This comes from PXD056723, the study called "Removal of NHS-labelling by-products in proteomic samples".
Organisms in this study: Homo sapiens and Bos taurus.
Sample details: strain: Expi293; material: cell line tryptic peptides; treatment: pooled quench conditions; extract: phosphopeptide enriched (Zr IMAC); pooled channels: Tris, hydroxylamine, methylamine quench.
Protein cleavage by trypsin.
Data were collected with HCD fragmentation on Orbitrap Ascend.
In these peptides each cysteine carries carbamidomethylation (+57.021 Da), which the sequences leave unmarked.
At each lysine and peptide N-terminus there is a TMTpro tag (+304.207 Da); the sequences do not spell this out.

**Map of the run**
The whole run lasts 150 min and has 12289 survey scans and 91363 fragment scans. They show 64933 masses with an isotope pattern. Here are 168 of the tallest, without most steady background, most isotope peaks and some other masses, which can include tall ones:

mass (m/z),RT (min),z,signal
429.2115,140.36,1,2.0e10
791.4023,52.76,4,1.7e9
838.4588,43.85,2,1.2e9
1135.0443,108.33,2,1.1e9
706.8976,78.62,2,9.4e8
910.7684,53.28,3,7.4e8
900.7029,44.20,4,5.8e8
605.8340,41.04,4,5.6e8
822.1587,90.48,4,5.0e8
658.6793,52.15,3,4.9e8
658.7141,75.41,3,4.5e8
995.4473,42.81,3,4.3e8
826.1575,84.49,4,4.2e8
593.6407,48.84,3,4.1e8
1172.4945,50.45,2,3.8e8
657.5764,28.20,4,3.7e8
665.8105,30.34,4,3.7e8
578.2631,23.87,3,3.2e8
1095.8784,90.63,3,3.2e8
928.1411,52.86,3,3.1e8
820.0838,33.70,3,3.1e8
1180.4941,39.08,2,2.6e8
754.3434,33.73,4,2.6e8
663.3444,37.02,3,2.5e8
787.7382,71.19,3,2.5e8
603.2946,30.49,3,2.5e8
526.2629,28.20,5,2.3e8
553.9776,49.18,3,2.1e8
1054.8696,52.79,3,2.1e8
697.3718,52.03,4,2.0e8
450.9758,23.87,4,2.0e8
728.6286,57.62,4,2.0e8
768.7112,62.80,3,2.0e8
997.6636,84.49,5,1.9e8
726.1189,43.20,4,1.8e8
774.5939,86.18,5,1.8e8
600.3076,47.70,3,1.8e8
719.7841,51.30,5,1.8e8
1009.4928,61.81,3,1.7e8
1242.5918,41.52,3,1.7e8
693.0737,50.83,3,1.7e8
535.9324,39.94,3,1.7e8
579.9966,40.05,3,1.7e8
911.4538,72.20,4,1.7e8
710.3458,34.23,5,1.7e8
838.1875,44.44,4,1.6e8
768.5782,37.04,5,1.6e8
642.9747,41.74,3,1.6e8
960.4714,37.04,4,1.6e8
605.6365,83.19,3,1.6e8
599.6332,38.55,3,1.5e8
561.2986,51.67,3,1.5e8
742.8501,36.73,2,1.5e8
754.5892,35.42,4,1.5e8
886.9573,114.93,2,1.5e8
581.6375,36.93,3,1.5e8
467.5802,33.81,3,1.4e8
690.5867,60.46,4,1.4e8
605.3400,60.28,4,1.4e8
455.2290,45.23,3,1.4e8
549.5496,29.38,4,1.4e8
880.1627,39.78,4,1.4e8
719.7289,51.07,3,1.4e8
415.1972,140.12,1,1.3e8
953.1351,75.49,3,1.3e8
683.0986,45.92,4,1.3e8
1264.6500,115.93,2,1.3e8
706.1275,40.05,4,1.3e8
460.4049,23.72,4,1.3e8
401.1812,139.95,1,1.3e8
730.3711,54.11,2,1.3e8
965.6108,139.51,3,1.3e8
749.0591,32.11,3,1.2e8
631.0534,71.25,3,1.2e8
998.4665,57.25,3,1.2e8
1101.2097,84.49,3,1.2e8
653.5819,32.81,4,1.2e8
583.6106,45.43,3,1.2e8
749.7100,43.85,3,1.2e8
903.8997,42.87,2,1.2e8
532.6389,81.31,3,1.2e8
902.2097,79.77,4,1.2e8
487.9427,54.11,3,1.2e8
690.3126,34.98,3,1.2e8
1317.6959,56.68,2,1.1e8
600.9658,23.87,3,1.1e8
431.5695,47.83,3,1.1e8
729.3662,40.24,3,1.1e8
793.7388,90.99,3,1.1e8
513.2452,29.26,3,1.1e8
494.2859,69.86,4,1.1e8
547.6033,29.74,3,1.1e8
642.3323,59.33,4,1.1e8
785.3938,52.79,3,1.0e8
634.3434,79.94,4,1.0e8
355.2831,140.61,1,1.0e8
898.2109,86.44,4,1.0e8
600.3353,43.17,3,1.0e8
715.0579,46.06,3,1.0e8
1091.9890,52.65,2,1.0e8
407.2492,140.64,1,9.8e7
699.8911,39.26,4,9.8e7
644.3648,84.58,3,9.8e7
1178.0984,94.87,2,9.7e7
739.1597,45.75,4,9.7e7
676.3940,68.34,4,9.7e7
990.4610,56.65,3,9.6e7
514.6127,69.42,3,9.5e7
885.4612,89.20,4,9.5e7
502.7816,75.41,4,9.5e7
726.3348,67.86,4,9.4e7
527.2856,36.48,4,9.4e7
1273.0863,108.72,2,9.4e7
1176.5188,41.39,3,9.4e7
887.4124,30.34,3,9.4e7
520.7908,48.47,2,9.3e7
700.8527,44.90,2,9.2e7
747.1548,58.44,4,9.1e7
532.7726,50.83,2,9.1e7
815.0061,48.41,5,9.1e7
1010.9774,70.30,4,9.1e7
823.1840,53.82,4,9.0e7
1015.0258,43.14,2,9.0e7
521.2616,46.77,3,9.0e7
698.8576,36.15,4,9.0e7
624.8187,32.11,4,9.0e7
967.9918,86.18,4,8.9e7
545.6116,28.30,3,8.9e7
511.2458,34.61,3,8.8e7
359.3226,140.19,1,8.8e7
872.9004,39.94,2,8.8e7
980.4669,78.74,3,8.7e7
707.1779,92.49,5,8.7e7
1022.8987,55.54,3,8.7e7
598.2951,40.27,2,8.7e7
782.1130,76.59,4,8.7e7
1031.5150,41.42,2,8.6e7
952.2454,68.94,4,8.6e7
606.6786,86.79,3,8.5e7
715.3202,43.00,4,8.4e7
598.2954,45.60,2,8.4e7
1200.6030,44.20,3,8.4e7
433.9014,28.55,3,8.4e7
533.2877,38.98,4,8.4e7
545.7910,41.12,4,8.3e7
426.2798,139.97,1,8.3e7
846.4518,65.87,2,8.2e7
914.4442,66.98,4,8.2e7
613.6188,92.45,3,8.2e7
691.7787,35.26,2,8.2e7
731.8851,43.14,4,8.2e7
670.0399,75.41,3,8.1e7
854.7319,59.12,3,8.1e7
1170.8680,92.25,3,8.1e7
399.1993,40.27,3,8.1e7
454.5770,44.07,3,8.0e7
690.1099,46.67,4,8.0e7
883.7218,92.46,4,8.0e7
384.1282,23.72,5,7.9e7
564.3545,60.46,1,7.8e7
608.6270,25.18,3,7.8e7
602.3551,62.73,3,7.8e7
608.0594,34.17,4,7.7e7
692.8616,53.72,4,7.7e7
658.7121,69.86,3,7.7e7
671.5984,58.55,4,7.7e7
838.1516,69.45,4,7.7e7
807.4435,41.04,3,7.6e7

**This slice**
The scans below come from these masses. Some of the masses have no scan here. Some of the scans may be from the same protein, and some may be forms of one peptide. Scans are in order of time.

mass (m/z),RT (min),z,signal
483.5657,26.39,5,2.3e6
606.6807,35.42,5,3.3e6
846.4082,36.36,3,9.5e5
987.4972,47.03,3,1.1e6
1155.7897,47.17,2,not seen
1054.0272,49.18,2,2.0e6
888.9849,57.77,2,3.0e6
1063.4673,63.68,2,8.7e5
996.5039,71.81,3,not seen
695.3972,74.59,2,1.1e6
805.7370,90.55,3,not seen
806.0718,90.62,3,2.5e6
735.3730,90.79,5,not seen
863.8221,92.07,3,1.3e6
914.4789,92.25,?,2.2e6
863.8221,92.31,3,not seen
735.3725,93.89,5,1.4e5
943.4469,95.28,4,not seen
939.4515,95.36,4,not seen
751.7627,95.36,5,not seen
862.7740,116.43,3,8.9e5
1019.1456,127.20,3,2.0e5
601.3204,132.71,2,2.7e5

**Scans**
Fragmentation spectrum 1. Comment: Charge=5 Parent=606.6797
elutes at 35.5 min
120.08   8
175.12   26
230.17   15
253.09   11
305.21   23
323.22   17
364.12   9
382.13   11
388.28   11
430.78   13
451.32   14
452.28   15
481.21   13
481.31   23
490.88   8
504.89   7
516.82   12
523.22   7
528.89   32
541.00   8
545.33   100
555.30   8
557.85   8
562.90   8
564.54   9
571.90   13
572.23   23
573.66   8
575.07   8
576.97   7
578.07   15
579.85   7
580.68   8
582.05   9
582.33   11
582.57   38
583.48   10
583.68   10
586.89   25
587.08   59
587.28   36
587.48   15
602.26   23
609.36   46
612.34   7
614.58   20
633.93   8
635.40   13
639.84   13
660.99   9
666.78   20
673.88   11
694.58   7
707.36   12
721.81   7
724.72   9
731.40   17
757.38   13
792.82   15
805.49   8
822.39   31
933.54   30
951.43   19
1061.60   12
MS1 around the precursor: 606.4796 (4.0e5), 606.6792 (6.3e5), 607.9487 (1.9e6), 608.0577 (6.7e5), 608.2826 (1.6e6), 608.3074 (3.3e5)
What it could be: not identified

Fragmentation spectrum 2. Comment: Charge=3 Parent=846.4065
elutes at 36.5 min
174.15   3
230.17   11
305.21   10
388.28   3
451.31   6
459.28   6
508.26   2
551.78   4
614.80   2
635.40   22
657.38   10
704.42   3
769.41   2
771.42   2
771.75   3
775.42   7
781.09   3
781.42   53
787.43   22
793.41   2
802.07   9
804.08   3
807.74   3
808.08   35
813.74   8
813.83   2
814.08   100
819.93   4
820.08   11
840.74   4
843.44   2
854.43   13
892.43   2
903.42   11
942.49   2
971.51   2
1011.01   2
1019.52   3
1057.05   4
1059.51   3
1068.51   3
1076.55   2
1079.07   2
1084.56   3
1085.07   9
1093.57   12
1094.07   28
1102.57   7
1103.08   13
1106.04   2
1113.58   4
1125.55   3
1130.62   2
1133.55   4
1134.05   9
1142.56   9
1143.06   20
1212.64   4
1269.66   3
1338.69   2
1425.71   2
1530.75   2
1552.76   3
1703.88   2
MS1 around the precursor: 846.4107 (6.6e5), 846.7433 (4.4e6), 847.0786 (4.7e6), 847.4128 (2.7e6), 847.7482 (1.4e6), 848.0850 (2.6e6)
What it could be:
1) PGVIPS[+79.9663]ESNGLSRGS[+79.9663]PSK [less likely]
2) PGVIPSES[+79.9663]NGLSRGS[+79.9663]PSK [less likely]
Fragment annotation for the leading candidate:
  305.21 cleaved tag
  451.31 y1
  459.28 b2
  508.26 y6 2+
  551.78 y7 2+
  635.40 y3
  704.42 y4-H3PO4
  840.74 p-NH3 3+
  1019.52 y17-H3PO4 2+
  1059.51 y17-H2O 2+
  1068.51 y17 2+
  1084.56 y7-H2O
  1102.57 y7
  1133.55 b8-H2O

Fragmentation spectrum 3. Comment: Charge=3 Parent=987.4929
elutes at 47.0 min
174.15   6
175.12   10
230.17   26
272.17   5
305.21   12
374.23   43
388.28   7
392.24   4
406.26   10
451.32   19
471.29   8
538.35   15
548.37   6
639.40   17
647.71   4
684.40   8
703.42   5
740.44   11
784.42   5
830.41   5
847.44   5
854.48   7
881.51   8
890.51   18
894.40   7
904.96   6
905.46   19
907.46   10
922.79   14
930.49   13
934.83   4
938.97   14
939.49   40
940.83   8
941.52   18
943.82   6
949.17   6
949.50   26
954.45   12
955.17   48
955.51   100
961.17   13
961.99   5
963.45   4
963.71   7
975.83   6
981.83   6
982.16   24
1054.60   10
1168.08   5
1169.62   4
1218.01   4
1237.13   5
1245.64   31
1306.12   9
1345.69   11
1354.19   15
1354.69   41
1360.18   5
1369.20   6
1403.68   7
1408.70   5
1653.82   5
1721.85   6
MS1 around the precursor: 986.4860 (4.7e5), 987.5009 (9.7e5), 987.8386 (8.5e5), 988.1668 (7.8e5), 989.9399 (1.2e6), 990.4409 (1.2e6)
What it could be:
1) S[+79.9663]PGRPTQGALGEQQDLSNTTSK [more likely than not]
2) SPGRPT[+79.9663]QGALGEQQDLSNTTSK [less likely]
Fragment annotation for the leading candidate:
  305.21 cleaved tag
  451.32 y1
  471.29 b2-H3PO4
  538.35 y2
  639.40 y3
  684.40 b4-H3PO4
  740.44 y4
  847.44 b14-H3PO4 2+
  854.48 y5
  904.96 b15-H3PO4 2+
  941.52 y6
  963.45 b6-NH3
  981.83 p-NH3 3+
  1054.60 y7
  1169.62 y8

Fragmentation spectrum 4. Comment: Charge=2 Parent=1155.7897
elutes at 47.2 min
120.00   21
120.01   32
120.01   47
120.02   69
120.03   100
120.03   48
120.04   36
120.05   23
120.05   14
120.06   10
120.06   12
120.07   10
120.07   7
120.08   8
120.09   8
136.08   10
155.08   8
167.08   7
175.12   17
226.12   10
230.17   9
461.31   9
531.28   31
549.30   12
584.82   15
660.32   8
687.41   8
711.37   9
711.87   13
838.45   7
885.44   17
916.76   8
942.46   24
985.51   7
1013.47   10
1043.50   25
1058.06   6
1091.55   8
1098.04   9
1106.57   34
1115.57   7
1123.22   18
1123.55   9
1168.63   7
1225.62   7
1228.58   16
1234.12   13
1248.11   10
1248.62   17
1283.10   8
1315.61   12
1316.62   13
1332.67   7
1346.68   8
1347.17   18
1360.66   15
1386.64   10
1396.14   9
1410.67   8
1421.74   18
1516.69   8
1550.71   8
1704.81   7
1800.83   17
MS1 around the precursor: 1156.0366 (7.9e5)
What it could be: unidentified

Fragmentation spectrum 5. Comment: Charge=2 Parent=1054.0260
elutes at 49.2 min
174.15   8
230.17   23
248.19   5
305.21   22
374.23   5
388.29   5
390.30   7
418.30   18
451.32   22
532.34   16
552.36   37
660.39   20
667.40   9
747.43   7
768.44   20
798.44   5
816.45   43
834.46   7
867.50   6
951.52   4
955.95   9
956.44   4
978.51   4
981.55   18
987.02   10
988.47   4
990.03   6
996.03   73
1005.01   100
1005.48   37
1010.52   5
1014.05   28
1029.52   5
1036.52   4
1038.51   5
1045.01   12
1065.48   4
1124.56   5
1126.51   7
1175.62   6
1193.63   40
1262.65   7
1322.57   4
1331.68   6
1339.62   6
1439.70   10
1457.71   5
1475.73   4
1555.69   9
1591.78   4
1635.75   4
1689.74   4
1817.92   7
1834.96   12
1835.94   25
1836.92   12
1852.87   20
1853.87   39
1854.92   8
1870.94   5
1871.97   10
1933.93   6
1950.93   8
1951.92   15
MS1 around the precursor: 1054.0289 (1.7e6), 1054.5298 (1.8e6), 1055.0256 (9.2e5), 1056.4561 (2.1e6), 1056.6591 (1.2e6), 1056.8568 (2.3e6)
What it could be:
1) LNQSS[+79.9663]PDNVTDTK [almost certain]
Fragment annotation:
  305.21 cleaved tag
  390.30 a1
  418.30 b1
  451.32 y1
  532.34 b2
  552.36 y2
  660.39 b3
  667.40 y3
  747.43 b4
  768.44 y4
  816.45 b5-H3PO4
  867.50 y5
  981.55 y6
  1045.01 p-H2O 2+
  1126.51 b7
  1175.62 y8-H2O
  1193.63 y8
  1262.65 y9-H3PO4
  1339.62 b9
  1457.71 b11-H3PO4
  1555.69 b11
  1591.78 y12-H3PO4
  1689.74 y12

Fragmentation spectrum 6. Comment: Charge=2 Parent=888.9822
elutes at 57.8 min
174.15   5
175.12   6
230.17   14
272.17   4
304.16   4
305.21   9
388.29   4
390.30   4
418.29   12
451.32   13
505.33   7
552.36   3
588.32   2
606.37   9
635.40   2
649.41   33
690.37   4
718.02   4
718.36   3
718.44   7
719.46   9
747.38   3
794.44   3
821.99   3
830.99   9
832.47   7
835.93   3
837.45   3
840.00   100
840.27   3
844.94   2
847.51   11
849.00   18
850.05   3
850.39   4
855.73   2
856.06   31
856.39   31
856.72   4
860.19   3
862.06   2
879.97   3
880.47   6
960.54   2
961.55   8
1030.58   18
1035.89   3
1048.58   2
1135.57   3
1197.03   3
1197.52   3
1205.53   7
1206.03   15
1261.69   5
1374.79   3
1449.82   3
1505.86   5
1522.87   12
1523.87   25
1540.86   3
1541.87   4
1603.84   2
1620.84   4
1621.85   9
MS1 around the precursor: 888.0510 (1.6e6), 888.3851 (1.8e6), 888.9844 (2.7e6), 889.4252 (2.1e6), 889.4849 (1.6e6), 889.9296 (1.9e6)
What it could be:
1) LSTIQNS[+79.9663]PTK [almost certain]
Fragment annotation:
  305.21 cleaved tag
  390.30 a1
  418.29 b1
  451.32 y1
  505.33 b2
  552.36 y2
  606.37 b3
  649.41 y3
  718.44 y4-H3PO4
  719.46 b4
  832.47 y5-H3PO4
  840.00 p-H3PO4 2+
  847.51 b5
  879.97 p-H2O 2+
  880.47 p-NH3 2+
  960.54 y6-H3PO4
  961.55 b6
  1030.58 b7-H3PO4
  1261.69 y9-H3PO4

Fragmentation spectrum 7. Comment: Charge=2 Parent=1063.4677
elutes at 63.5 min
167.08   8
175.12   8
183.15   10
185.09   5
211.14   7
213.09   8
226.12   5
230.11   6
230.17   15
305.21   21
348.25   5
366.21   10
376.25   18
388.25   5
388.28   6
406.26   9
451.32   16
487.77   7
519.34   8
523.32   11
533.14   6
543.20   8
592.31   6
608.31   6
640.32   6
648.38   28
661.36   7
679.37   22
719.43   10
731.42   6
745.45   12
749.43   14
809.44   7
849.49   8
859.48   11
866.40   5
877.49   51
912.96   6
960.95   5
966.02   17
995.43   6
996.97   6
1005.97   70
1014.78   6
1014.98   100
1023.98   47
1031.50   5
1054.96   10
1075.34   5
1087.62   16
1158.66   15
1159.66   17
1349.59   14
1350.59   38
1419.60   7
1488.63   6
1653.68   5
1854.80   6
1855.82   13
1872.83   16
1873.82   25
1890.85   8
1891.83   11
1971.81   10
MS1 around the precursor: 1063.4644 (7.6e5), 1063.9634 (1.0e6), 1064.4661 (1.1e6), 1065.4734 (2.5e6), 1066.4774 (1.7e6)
What it could be:
1) AFSS[+79.9663]PQEEEEAGFTGR [more likely than not]
2) AFS[+79.9663]SPQEEEEAGFTGR [less likely]
Fragment annotation for the leading candidate:
  175.12 y1
  305.21 cleaved tag
  348.25 a1
  376.25 b1
  523.32 b2
  608.31 y6
  679.37 b4-H3PO4
  866.40 y8
  995.43 y9
  1054.96 p-NH3 2+
  1349.59 y12

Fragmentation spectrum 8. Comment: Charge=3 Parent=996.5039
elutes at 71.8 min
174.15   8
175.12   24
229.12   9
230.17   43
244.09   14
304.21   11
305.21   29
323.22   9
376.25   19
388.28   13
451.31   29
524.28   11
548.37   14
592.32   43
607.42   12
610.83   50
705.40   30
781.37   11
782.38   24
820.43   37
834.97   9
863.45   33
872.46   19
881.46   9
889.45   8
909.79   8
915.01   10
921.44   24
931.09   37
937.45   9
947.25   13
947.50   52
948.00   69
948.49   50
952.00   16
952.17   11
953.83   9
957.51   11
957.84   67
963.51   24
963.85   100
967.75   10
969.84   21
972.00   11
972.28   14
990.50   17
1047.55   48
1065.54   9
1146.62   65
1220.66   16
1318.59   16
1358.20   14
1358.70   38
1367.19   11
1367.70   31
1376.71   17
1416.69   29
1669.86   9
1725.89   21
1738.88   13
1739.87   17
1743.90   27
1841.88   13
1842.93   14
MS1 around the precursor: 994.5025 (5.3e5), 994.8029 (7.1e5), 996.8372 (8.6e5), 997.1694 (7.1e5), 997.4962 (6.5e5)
What it could be:
1) ASEIDQVVPAAQSS[+79.9663]PINCEKR [highly likely]
2) ASEIDQVVPAAQS[+79.9663]SPINCEKR [less likely]
Fragment annotation for the leading candidate:
  175.12 y1
  229.12 internal-ID
  244.09 internal-DQ
  304.21 y2 2+
  305.21 cleaved tag
  376.25 b1
  592.32 b3
  607.42 y2
  610.83 y7 2+
  705.40 b4
  820.43 b5
  872.46 y13-H3PO4 2+
  921.44 y13 2+
  948.49 b6
  963.85 p-H3PO4 3+
  990.50 p-H2O 3+
  1047.55 b7
  1146.62 b8
  1220.66 y7
  1358.20 b20-H3PO4 2+
  1358.70 b20-H3PO4 2+ 13C
  1376.71 y9-H3PO4
  1669.86 b14-H3PO4
  1743.90 y13-H3PO4
  1841.88 y13

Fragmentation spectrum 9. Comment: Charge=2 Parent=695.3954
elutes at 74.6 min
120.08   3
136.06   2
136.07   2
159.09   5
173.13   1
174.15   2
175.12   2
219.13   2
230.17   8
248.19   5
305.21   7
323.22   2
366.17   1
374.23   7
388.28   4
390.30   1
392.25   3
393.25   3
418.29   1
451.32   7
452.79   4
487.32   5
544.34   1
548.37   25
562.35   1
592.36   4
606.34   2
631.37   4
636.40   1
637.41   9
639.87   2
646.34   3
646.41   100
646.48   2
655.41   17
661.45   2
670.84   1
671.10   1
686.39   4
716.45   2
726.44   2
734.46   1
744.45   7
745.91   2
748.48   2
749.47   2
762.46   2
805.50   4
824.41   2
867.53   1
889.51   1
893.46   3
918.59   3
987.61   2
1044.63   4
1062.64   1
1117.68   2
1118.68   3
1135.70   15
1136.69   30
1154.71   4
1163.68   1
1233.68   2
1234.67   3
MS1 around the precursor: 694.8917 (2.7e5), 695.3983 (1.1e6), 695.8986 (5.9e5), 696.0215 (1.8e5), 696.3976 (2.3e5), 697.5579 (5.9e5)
What it could be:
1) S[+79.9663]LGSLPK [almost certain]
Fragment annotation:
  305.21 cleaved tag
  451.32 y1
  487.32 b2-H3PO4
  544.34 b3-H3PO4
  548.37 y2
  631.37 b4-H3PO4
  646.41 p-H3PO4 2+
  661.45 y3
  686.39 p-H2O 2+
  744.45 b5-H3PO4
  748.48 y4
  805.50 y5
  824.41 b5-H2O
  918.59 y6

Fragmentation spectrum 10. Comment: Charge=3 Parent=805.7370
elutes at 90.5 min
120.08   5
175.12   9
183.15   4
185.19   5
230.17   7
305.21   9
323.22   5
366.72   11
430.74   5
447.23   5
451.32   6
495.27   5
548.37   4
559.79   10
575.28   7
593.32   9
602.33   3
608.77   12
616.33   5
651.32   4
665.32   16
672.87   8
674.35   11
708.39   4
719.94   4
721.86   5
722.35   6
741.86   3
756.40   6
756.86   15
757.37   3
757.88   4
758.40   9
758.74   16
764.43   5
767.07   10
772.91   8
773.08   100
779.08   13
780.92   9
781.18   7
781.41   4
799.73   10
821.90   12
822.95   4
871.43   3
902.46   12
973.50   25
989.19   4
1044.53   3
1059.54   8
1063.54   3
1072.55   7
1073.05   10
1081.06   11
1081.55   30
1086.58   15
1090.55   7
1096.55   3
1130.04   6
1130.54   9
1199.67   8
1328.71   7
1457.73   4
What it could be:
1) TRTS[+79.9663]QEELLAEVVQGQSR [about even]
2) T[+79.9663]RTSQEELLAEVVQGQSR [less likely]
3) TRT[+79.9663]SQEELLAEVVQGQSR [less likely]
Fragment annotation for the leading candidate:
  175.12 y1
  305.21 cleaved tag
  366.72 b4-H3PO4 2+
  430.74 b5-H3PO4 2+
  447.23 y4
  495.27 b6-H3PO4 2+
  559.79 b7-H3PO4 2+
  575.28 y5
  608.77 b7 2+
  616.33 b8-H3PO4 2+
  665.32 b8 2+
  672.87 b9-H3PO4 2+
  674.35 y6
  708.39 b10-H3PO4 2+
  721.86 b9 2+
  756.40 y7-NH3
  757.37 b10 2+
  757.88 b10 2+ 13C
  772.91 b11-H3PO4 2+
  773.08 p-H3PO4 3+
  799.73 p-H2O 3+
  821.90 b11 2+
  871.43 b12 2+
  902.46 y8
  973.50 y9
  1086.58 y10
  1199.67 y11
  1328.71 y12
  1457.73 y13

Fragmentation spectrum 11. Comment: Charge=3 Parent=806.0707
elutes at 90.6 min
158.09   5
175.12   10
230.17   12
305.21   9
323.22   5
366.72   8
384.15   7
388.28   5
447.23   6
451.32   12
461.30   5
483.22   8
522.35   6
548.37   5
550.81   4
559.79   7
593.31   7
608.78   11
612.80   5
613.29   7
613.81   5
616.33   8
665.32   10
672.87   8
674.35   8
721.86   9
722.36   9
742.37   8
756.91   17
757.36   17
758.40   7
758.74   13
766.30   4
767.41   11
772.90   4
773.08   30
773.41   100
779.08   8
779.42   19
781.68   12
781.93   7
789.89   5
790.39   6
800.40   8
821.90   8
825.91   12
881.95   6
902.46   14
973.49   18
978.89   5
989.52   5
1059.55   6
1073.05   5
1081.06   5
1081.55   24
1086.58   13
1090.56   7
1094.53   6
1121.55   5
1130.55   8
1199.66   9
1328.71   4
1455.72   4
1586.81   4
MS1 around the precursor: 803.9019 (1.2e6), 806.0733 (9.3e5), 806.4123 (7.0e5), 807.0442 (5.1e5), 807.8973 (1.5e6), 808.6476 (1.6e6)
What it could be:
1) TRTS[+79.9663]QEELLAEVVQGQSR as its M+1 isotope [about even]
2) T[+79.9663]RTSQEELLAEVVQGQSR as its M+1 isotope [less likely]
3) TRT[+79.9663]SQEELLAEVVQGQSR as its M+1 isotope [less likely]
Fragment annotation for the leading candidate:
  158.09 y1-NH3
  175.12 y1
  305.21 cleaved tag
  366.72 b4-H3PO4 2+
  447.23 y4
  559.79 b7-H3PO4 2+
  608.78 b7 2+
  616.33 b8-H3PO4 2+
  665.32 b8 2+
  672.87 b9-H3PO4 2+
  674.35 y6
  721.86 b9 2+
  722.36 b9 2+ 13C
  772.90 b11-H3PO4 2+
  773.08 p-H3PO4 3+
  773.41 y7
  821.90 b11 2+
  902.46 y8
  973.49 y9
  989.52 b6-H3PO4
  1086.58 y10
  1199.66 y11
  1328.71 y12

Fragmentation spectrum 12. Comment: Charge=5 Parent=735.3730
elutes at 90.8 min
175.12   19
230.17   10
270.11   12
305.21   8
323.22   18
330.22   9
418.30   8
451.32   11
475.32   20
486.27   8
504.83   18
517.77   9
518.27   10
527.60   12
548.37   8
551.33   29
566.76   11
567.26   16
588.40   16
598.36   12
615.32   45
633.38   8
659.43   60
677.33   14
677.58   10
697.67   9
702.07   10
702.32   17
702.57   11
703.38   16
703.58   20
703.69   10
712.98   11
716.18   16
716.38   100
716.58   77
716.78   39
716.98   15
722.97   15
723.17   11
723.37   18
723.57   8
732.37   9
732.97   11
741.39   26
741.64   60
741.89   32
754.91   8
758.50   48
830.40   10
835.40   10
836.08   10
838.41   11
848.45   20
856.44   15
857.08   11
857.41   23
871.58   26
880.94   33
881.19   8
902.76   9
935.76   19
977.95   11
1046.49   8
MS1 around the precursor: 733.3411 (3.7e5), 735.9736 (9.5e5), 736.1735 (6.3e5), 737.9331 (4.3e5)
What it could be:
1) LGLAVIHGEAQCAEMDMDDGRHSPPMVK [highly likely]
Fragment annotation:
  305.21 cleaved tag
  418.30 b1
  451.32 y1
  475.32 b2
  504.83 b7 2+
  588.40 b3
  633.38 b10 2+
  659.43 b4
  758.50 b5
  871.58 b6

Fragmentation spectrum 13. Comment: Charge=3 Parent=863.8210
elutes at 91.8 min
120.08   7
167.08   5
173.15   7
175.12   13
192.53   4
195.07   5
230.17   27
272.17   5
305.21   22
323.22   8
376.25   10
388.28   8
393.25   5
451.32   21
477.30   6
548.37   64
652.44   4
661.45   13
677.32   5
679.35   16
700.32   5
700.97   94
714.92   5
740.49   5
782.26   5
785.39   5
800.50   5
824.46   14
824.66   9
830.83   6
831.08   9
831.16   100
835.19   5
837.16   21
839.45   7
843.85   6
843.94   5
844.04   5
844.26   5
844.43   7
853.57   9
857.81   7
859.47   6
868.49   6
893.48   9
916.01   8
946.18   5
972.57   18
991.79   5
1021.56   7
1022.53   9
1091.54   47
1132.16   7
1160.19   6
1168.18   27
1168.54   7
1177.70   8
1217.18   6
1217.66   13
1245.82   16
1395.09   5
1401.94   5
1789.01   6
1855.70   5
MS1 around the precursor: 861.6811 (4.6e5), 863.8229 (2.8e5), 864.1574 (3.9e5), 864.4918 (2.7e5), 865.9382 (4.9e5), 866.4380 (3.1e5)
What it could be:
1) ATSDTLES[+79.9663]PPKIIPK [almost certain]
Fragment annotation:
  305.21 cleaved tag
  376.25 b1
  451.32 y1
  477.30 b2
  548.37 y2
  652.44 y6 2+
  661.45 y3
  679.35 b4
  700.97 y7 2+
  740.49 internal-PPKI
  831.16 p-H3PO4 3+
  853.57 internal-PPKII
  857.81 p-H2O 3+
  859.47 b11-H3PO4 2+
  893.48 b6
  916.01 b12-H3PO4 2+
  972.57 b13-H3PO4 2+
  1091.54 b8-H3PO4

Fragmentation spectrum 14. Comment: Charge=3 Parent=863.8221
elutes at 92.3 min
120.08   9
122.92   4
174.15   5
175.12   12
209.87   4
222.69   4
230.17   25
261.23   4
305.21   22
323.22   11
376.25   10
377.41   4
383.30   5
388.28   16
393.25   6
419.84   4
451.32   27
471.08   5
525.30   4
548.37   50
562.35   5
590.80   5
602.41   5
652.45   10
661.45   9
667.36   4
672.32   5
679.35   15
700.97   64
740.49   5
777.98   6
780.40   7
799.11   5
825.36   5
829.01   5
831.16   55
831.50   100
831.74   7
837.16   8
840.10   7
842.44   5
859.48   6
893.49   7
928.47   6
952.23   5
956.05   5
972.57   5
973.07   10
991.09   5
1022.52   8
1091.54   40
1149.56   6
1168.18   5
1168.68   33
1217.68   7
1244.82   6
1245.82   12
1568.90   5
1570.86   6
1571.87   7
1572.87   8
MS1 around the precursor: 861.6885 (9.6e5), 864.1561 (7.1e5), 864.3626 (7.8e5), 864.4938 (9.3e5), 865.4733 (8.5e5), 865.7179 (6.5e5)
Same precursor as scan 13. Recurring here: scan 13's b1, b4, b6, y1, y2, y3, y6 2+ and y7 2+.
What it could be:
1) ATSDTLES[+79.9663]PPKIIPK [almost certain]
Fragment annotation:
  305.21 cleaved tag
  376.25 b1
  451.32 y1
  548.37 y2
  652.45 y6 2+
  661.45 y3
  679.35 b4
  700.97 y7 2+
  740.49 internal-PPKI
  780.40 b5
  831.16 p-H3PO4 3+
  831.50 p-H3PO4 3+ 13C
  859.48 b11-H3PO4 2+
  893.49 b6
  956.05 y11 2+
  1022.52 b7
  1091.54 b8-H3PO4

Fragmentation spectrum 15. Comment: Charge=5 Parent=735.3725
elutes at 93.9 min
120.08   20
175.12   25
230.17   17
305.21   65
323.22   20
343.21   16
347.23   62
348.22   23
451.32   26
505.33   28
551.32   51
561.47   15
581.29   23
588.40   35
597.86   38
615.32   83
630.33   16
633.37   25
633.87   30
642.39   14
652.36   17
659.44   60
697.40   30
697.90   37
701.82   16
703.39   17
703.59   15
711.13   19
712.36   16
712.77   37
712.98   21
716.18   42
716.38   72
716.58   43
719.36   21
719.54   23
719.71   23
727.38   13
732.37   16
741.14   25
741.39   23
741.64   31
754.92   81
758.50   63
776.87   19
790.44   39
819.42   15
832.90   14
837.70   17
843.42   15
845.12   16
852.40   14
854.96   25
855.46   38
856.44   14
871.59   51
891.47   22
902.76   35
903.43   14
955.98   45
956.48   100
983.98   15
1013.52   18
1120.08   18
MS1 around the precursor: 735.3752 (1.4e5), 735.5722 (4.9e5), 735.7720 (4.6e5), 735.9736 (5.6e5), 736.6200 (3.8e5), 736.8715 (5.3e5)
The same precursor as scan 12, but 3 min later. Recurring here: that scan's b3, b4, b5, b6, b10 2+ and y1.
What it could be:
1) LGLAVIHGEAQCAEMDMDDGRHSPPMVK [highly likely]
Fragment annotation:
  305.21 cleaved tag
  451.32 y1
  588.40 b3
  597.86 b9 2+
  633.37 b10 2+
  633.87 b10 2+ 13C
  659.44 b4
  697.40 b11 2+
  697.90 b11 2+ 13C
  758.50 b5
  871.59 b6

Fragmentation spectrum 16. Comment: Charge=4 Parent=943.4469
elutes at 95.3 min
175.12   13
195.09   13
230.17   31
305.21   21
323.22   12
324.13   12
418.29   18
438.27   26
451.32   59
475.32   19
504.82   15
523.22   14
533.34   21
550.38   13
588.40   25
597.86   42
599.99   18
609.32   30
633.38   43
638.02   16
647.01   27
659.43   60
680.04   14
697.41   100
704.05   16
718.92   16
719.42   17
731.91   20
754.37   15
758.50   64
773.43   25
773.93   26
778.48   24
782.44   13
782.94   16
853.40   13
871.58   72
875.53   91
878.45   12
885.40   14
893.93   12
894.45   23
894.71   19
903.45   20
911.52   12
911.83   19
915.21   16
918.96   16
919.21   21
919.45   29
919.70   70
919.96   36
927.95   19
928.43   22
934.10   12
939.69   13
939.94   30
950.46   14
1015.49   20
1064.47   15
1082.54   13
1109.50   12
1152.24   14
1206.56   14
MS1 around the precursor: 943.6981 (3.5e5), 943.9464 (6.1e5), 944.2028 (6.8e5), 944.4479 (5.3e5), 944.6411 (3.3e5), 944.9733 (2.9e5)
What it could be:
1) LGLAVIHGEAQCAEMDM[+15.9949]DDGRHS[+79.9663]PPMVK as its M+2 isotope [almost certain]
Fragment annotation:
  195.09 internal-HG
  305.21 cleaved tag
  324.13 internal-HGE
  418.29 b1
  438.27 y5 2+
  451.32 y1
  475.32 b2
  504.82 b7 2+
  533.34 b8 2+
  550.38 y2
  588.40 b3
  597.86 b9 2+
  633.38 b10 2+
  659.43 b4
  697.41 b11 2+
  754.37 y10 2+
  758.50 b5
  778.48 y4
  853.40 y12-CH4SO 2+
  871.58 b6
  875.53 y5
  885.40 y12 2+
  893.93 y13-H3PO4 2+

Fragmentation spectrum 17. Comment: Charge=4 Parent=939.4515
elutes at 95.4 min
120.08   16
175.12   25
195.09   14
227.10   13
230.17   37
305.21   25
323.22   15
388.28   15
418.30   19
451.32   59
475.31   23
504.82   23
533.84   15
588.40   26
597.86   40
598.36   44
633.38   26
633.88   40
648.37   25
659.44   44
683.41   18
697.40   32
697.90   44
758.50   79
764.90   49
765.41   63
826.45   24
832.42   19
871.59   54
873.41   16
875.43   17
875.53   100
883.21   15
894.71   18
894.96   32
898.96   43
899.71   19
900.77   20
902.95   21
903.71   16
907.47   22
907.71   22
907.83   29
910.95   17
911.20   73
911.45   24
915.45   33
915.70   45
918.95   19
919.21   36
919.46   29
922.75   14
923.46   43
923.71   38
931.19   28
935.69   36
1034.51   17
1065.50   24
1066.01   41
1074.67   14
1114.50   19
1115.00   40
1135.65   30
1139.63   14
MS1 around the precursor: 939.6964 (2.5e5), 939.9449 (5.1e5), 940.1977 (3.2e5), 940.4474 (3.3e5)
What it could be:
1) LGLAVIHGEAQCAEMDMDDGRHS[+79.9663]PPMVK as its M+2 isotope [highly likely]
Fragment annotation:
  305.21 cleaved tag
  418.30 b1
  451.32 y1
  475.31 b2
  504.82 b7 2+
  588.40 b3
  597.86 b9 2+
  598.36 b9 2+ 13C
  633.38 b10 2+
  633.88 b10 2+ 13C
  659.44 b4
  697.40 b11 2+
  697.90 b11 2+ 13C
  758.50 b5
  871.59 b6
  875.53 y5
  915.70 y21 3+
  1066.01 b17 2+
  1115.00 b18-NH3 2+

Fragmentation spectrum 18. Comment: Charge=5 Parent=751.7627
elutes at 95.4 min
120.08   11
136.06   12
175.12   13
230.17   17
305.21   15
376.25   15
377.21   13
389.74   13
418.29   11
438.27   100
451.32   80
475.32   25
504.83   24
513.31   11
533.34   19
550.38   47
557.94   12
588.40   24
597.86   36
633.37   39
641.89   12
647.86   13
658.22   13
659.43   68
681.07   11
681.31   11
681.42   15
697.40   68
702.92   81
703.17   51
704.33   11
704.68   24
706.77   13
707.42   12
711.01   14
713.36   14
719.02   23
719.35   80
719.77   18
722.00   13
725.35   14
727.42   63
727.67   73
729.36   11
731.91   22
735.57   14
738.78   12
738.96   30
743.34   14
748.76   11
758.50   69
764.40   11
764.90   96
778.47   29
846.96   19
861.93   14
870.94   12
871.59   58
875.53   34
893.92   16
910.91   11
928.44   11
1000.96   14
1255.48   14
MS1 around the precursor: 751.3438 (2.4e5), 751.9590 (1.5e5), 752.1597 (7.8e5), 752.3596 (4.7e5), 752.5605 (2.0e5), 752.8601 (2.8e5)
What it could be:
1) LGLAVIHGEAQCAEMDMDDGRHS[+79.9663]PPMVK as its M+2 isotope [almost certain]
Fragment annotation:
  305.21 cleaved tag
  389.74 y4 2+
  418.29 b1
  438.27 y5 2+
  451.32 y1
  475.32 b2
  504.83 b7 2+
  533.34 b8 2+
  550.38 y2
  588.40 b3
  597.86 b9 2+
  633.37 b10 2+
  647.86 y9-H3PO4 2+
  659.43 b4
  681.42 y3
  697.40 b11 2+
  758.50 b5
  778.47 y4
  871.59 b6
  875.53 y5

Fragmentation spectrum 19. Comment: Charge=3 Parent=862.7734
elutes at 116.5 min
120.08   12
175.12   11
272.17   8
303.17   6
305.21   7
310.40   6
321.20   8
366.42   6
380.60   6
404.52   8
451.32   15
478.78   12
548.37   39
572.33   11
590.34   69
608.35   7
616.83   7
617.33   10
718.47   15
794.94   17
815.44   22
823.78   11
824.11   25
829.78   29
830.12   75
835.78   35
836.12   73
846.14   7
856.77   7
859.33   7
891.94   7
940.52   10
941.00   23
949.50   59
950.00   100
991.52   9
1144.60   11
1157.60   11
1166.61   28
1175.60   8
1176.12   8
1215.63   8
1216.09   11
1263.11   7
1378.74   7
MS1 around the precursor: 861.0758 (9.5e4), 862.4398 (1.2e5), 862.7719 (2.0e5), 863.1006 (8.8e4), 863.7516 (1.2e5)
What it could be:
1) TTT[+79.9663]PPDSGVLFEGLGISTRPR as its M+1 isotope [more likely than not]
2) T[+79.9663]TTPPDSGVLFEGLGISTRPR as its M+1 isotope [less likely]
3) TT[+79.9663]TPPDSGVLFEGLGISTRPR as its M+1 isotope [less likely]
Fragment annotation for the leading candidate:
  120.08 immonium F
  175.12 y1
  272.17 y2
  305.21 cleaved tag
  478.78 y9 2+
  590.34 b3-H3PO4
  616.83 y11 2+
  617.33 y11 2+ 13C
  794.94 y15 2+
  829.78 p-H3PO4 3+
  830.12 p-H3PO4 3+ 13C
  856.77 p-NH3 3+
  941.00 y18-NH3 2+
  949.50 y18 2+
  950.00 y18 2+ 13C
  1215.63 y11-NH3

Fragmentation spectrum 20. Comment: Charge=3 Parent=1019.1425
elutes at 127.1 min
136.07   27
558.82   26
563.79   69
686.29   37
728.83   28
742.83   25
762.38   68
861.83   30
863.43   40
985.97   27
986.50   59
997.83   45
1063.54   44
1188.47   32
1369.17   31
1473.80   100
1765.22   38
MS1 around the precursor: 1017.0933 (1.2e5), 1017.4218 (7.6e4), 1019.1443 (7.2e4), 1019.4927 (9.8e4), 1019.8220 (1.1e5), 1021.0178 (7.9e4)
What it could be:
1) RS[+79.9663]SEASQS[+79.9663]DGLPSLLSLTPAQQYR [less likely]
2) RSS[+79.9663]EASQS[+79.9663]DGLPSLLSLTPAQQYR [less likely]
3) RSSEAS[+79.9663]QS[+79.9663]DGLPSLLSLTPAQQYR [less likely]
4) RSS[+79.9663]EAS[+79.9663]QSDGLPSLLSLTPAQQYR [less likely]
Fragment annotation for the leading candidate:
  136.07 immonium Y
  686.29 b10-H3PO4 2+
  742.83 b11-H3PO4 2+
  762.38 y6
  863.43 y7
  986.50 p-H3PO4 3+
  1063.54 y9
  1473.80 y13

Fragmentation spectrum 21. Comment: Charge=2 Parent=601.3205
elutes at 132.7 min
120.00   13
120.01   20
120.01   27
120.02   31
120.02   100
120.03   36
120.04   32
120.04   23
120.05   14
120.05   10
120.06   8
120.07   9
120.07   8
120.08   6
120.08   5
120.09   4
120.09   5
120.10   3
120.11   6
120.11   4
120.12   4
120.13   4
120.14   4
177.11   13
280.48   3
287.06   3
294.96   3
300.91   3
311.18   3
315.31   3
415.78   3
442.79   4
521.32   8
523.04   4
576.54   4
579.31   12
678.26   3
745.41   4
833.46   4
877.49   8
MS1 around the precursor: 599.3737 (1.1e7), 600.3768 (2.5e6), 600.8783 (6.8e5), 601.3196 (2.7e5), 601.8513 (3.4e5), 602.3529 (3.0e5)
What it could be:
1) TPLCGGHR [about even]
Fragment annotation:
  833.46 b5

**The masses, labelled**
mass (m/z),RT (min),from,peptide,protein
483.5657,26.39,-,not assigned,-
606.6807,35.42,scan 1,not assigned,-
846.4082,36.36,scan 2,PGVIPS[+79.9663]ESNGLSRGS[+79.9663]PSK (only a guess),"USP1, if the peptide is right"
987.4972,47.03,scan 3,S[+79.9663]PGRPTQGALGEQQDLSNTTSK (site uncertain),GLI3
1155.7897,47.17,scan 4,not assigned,-
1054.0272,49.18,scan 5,LNQSS[+79.9663]PDNVTDTK,CAMSAP2
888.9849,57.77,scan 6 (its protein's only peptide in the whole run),LSTIQNS[+79.9663]PTK,SLX4IP (rests on one peptide)
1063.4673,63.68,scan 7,AFSS[+79.9663]PQEEEEAGFTGR (site uncertain),ELOA
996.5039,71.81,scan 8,ASEIDQVVPAAQSS[+79.9663]PINCEKR (site uncertain),USP1
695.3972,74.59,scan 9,S[+79.9663]LGSLPK,ELOA
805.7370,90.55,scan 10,TRTS[+79.9663]QEELLAEVVQGQSR (site uncertain),ZC3H14
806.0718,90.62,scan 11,TRTS[+79.9663]QEELLAEVVQGQSR as its M+1 isotope (site uncertain),ZC3H14
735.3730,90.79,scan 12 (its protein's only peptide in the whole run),LGLAVIHGEAQCAEMDMDDGRHSPPMVK,PRPSAP1 (rests on one peptide)
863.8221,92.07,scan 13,ATSDTLES[+79.9663]PPKIIPK,USP1
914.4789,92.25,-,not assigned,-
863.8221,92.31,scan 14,ATSDTLES[+79.9663]PPKIIPK,USP1
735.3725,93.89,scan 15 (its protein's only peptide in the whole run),LGLAVIHGEAQCAEMDMDDGRHSPPMVK,PRPSAP1 (rests on one peptide)
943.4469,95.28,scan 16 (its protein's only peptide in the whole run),LGLAVIHGEAQCAEMDM[+15.9949]DDGRHS[+79.9663]PPMVK as its M+2 isotope,PRPSAP1 (rests on one peptide)
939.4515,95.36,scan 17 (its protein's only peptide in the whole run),LGLAVIHGEAQCAEMDMDDGRHS[+79.9663]PPMVK as its M+2 isotope,PRPSAP1 (rests on one peptide)
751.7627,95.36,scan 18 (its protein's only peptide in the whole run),LGLAVIHGEAQCAEMDMDDGRHS[+79.9663]PPMVK as its M+2 isotope,PRPSAP1 (rests on one peptide)
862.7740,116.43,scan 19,TTT[+79.9663]PPDSGVLFEGLGISTRPR as its M+1 isotope (site uncertain),TOPORS
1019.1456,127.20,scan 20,RS[+79.9663]SEASQS[+79.9663]DGLPSLLSLTPAQQYR (only a guess),"GLI3, if the peptide is right"
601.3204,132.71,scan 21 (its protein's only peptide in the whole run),TPLCGGHR (uncertain),"APEX2, if the peptide is right (rests on one peptide)"

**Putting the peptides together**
- Scans 7 and 9: 2 peptides of Elongin-A (ELOA, Q14241). These scans cover residues 384-390 and 513-528 of its 772 residues.
- Scans 8, 13 and 14: 2 peptides of Ubiquitin carboxyl-terminal hydrolase 1 (USP1, O94782). These scans cover residues 54-74 and 306-320 of its 785 residues. Scan 2 may belong here too.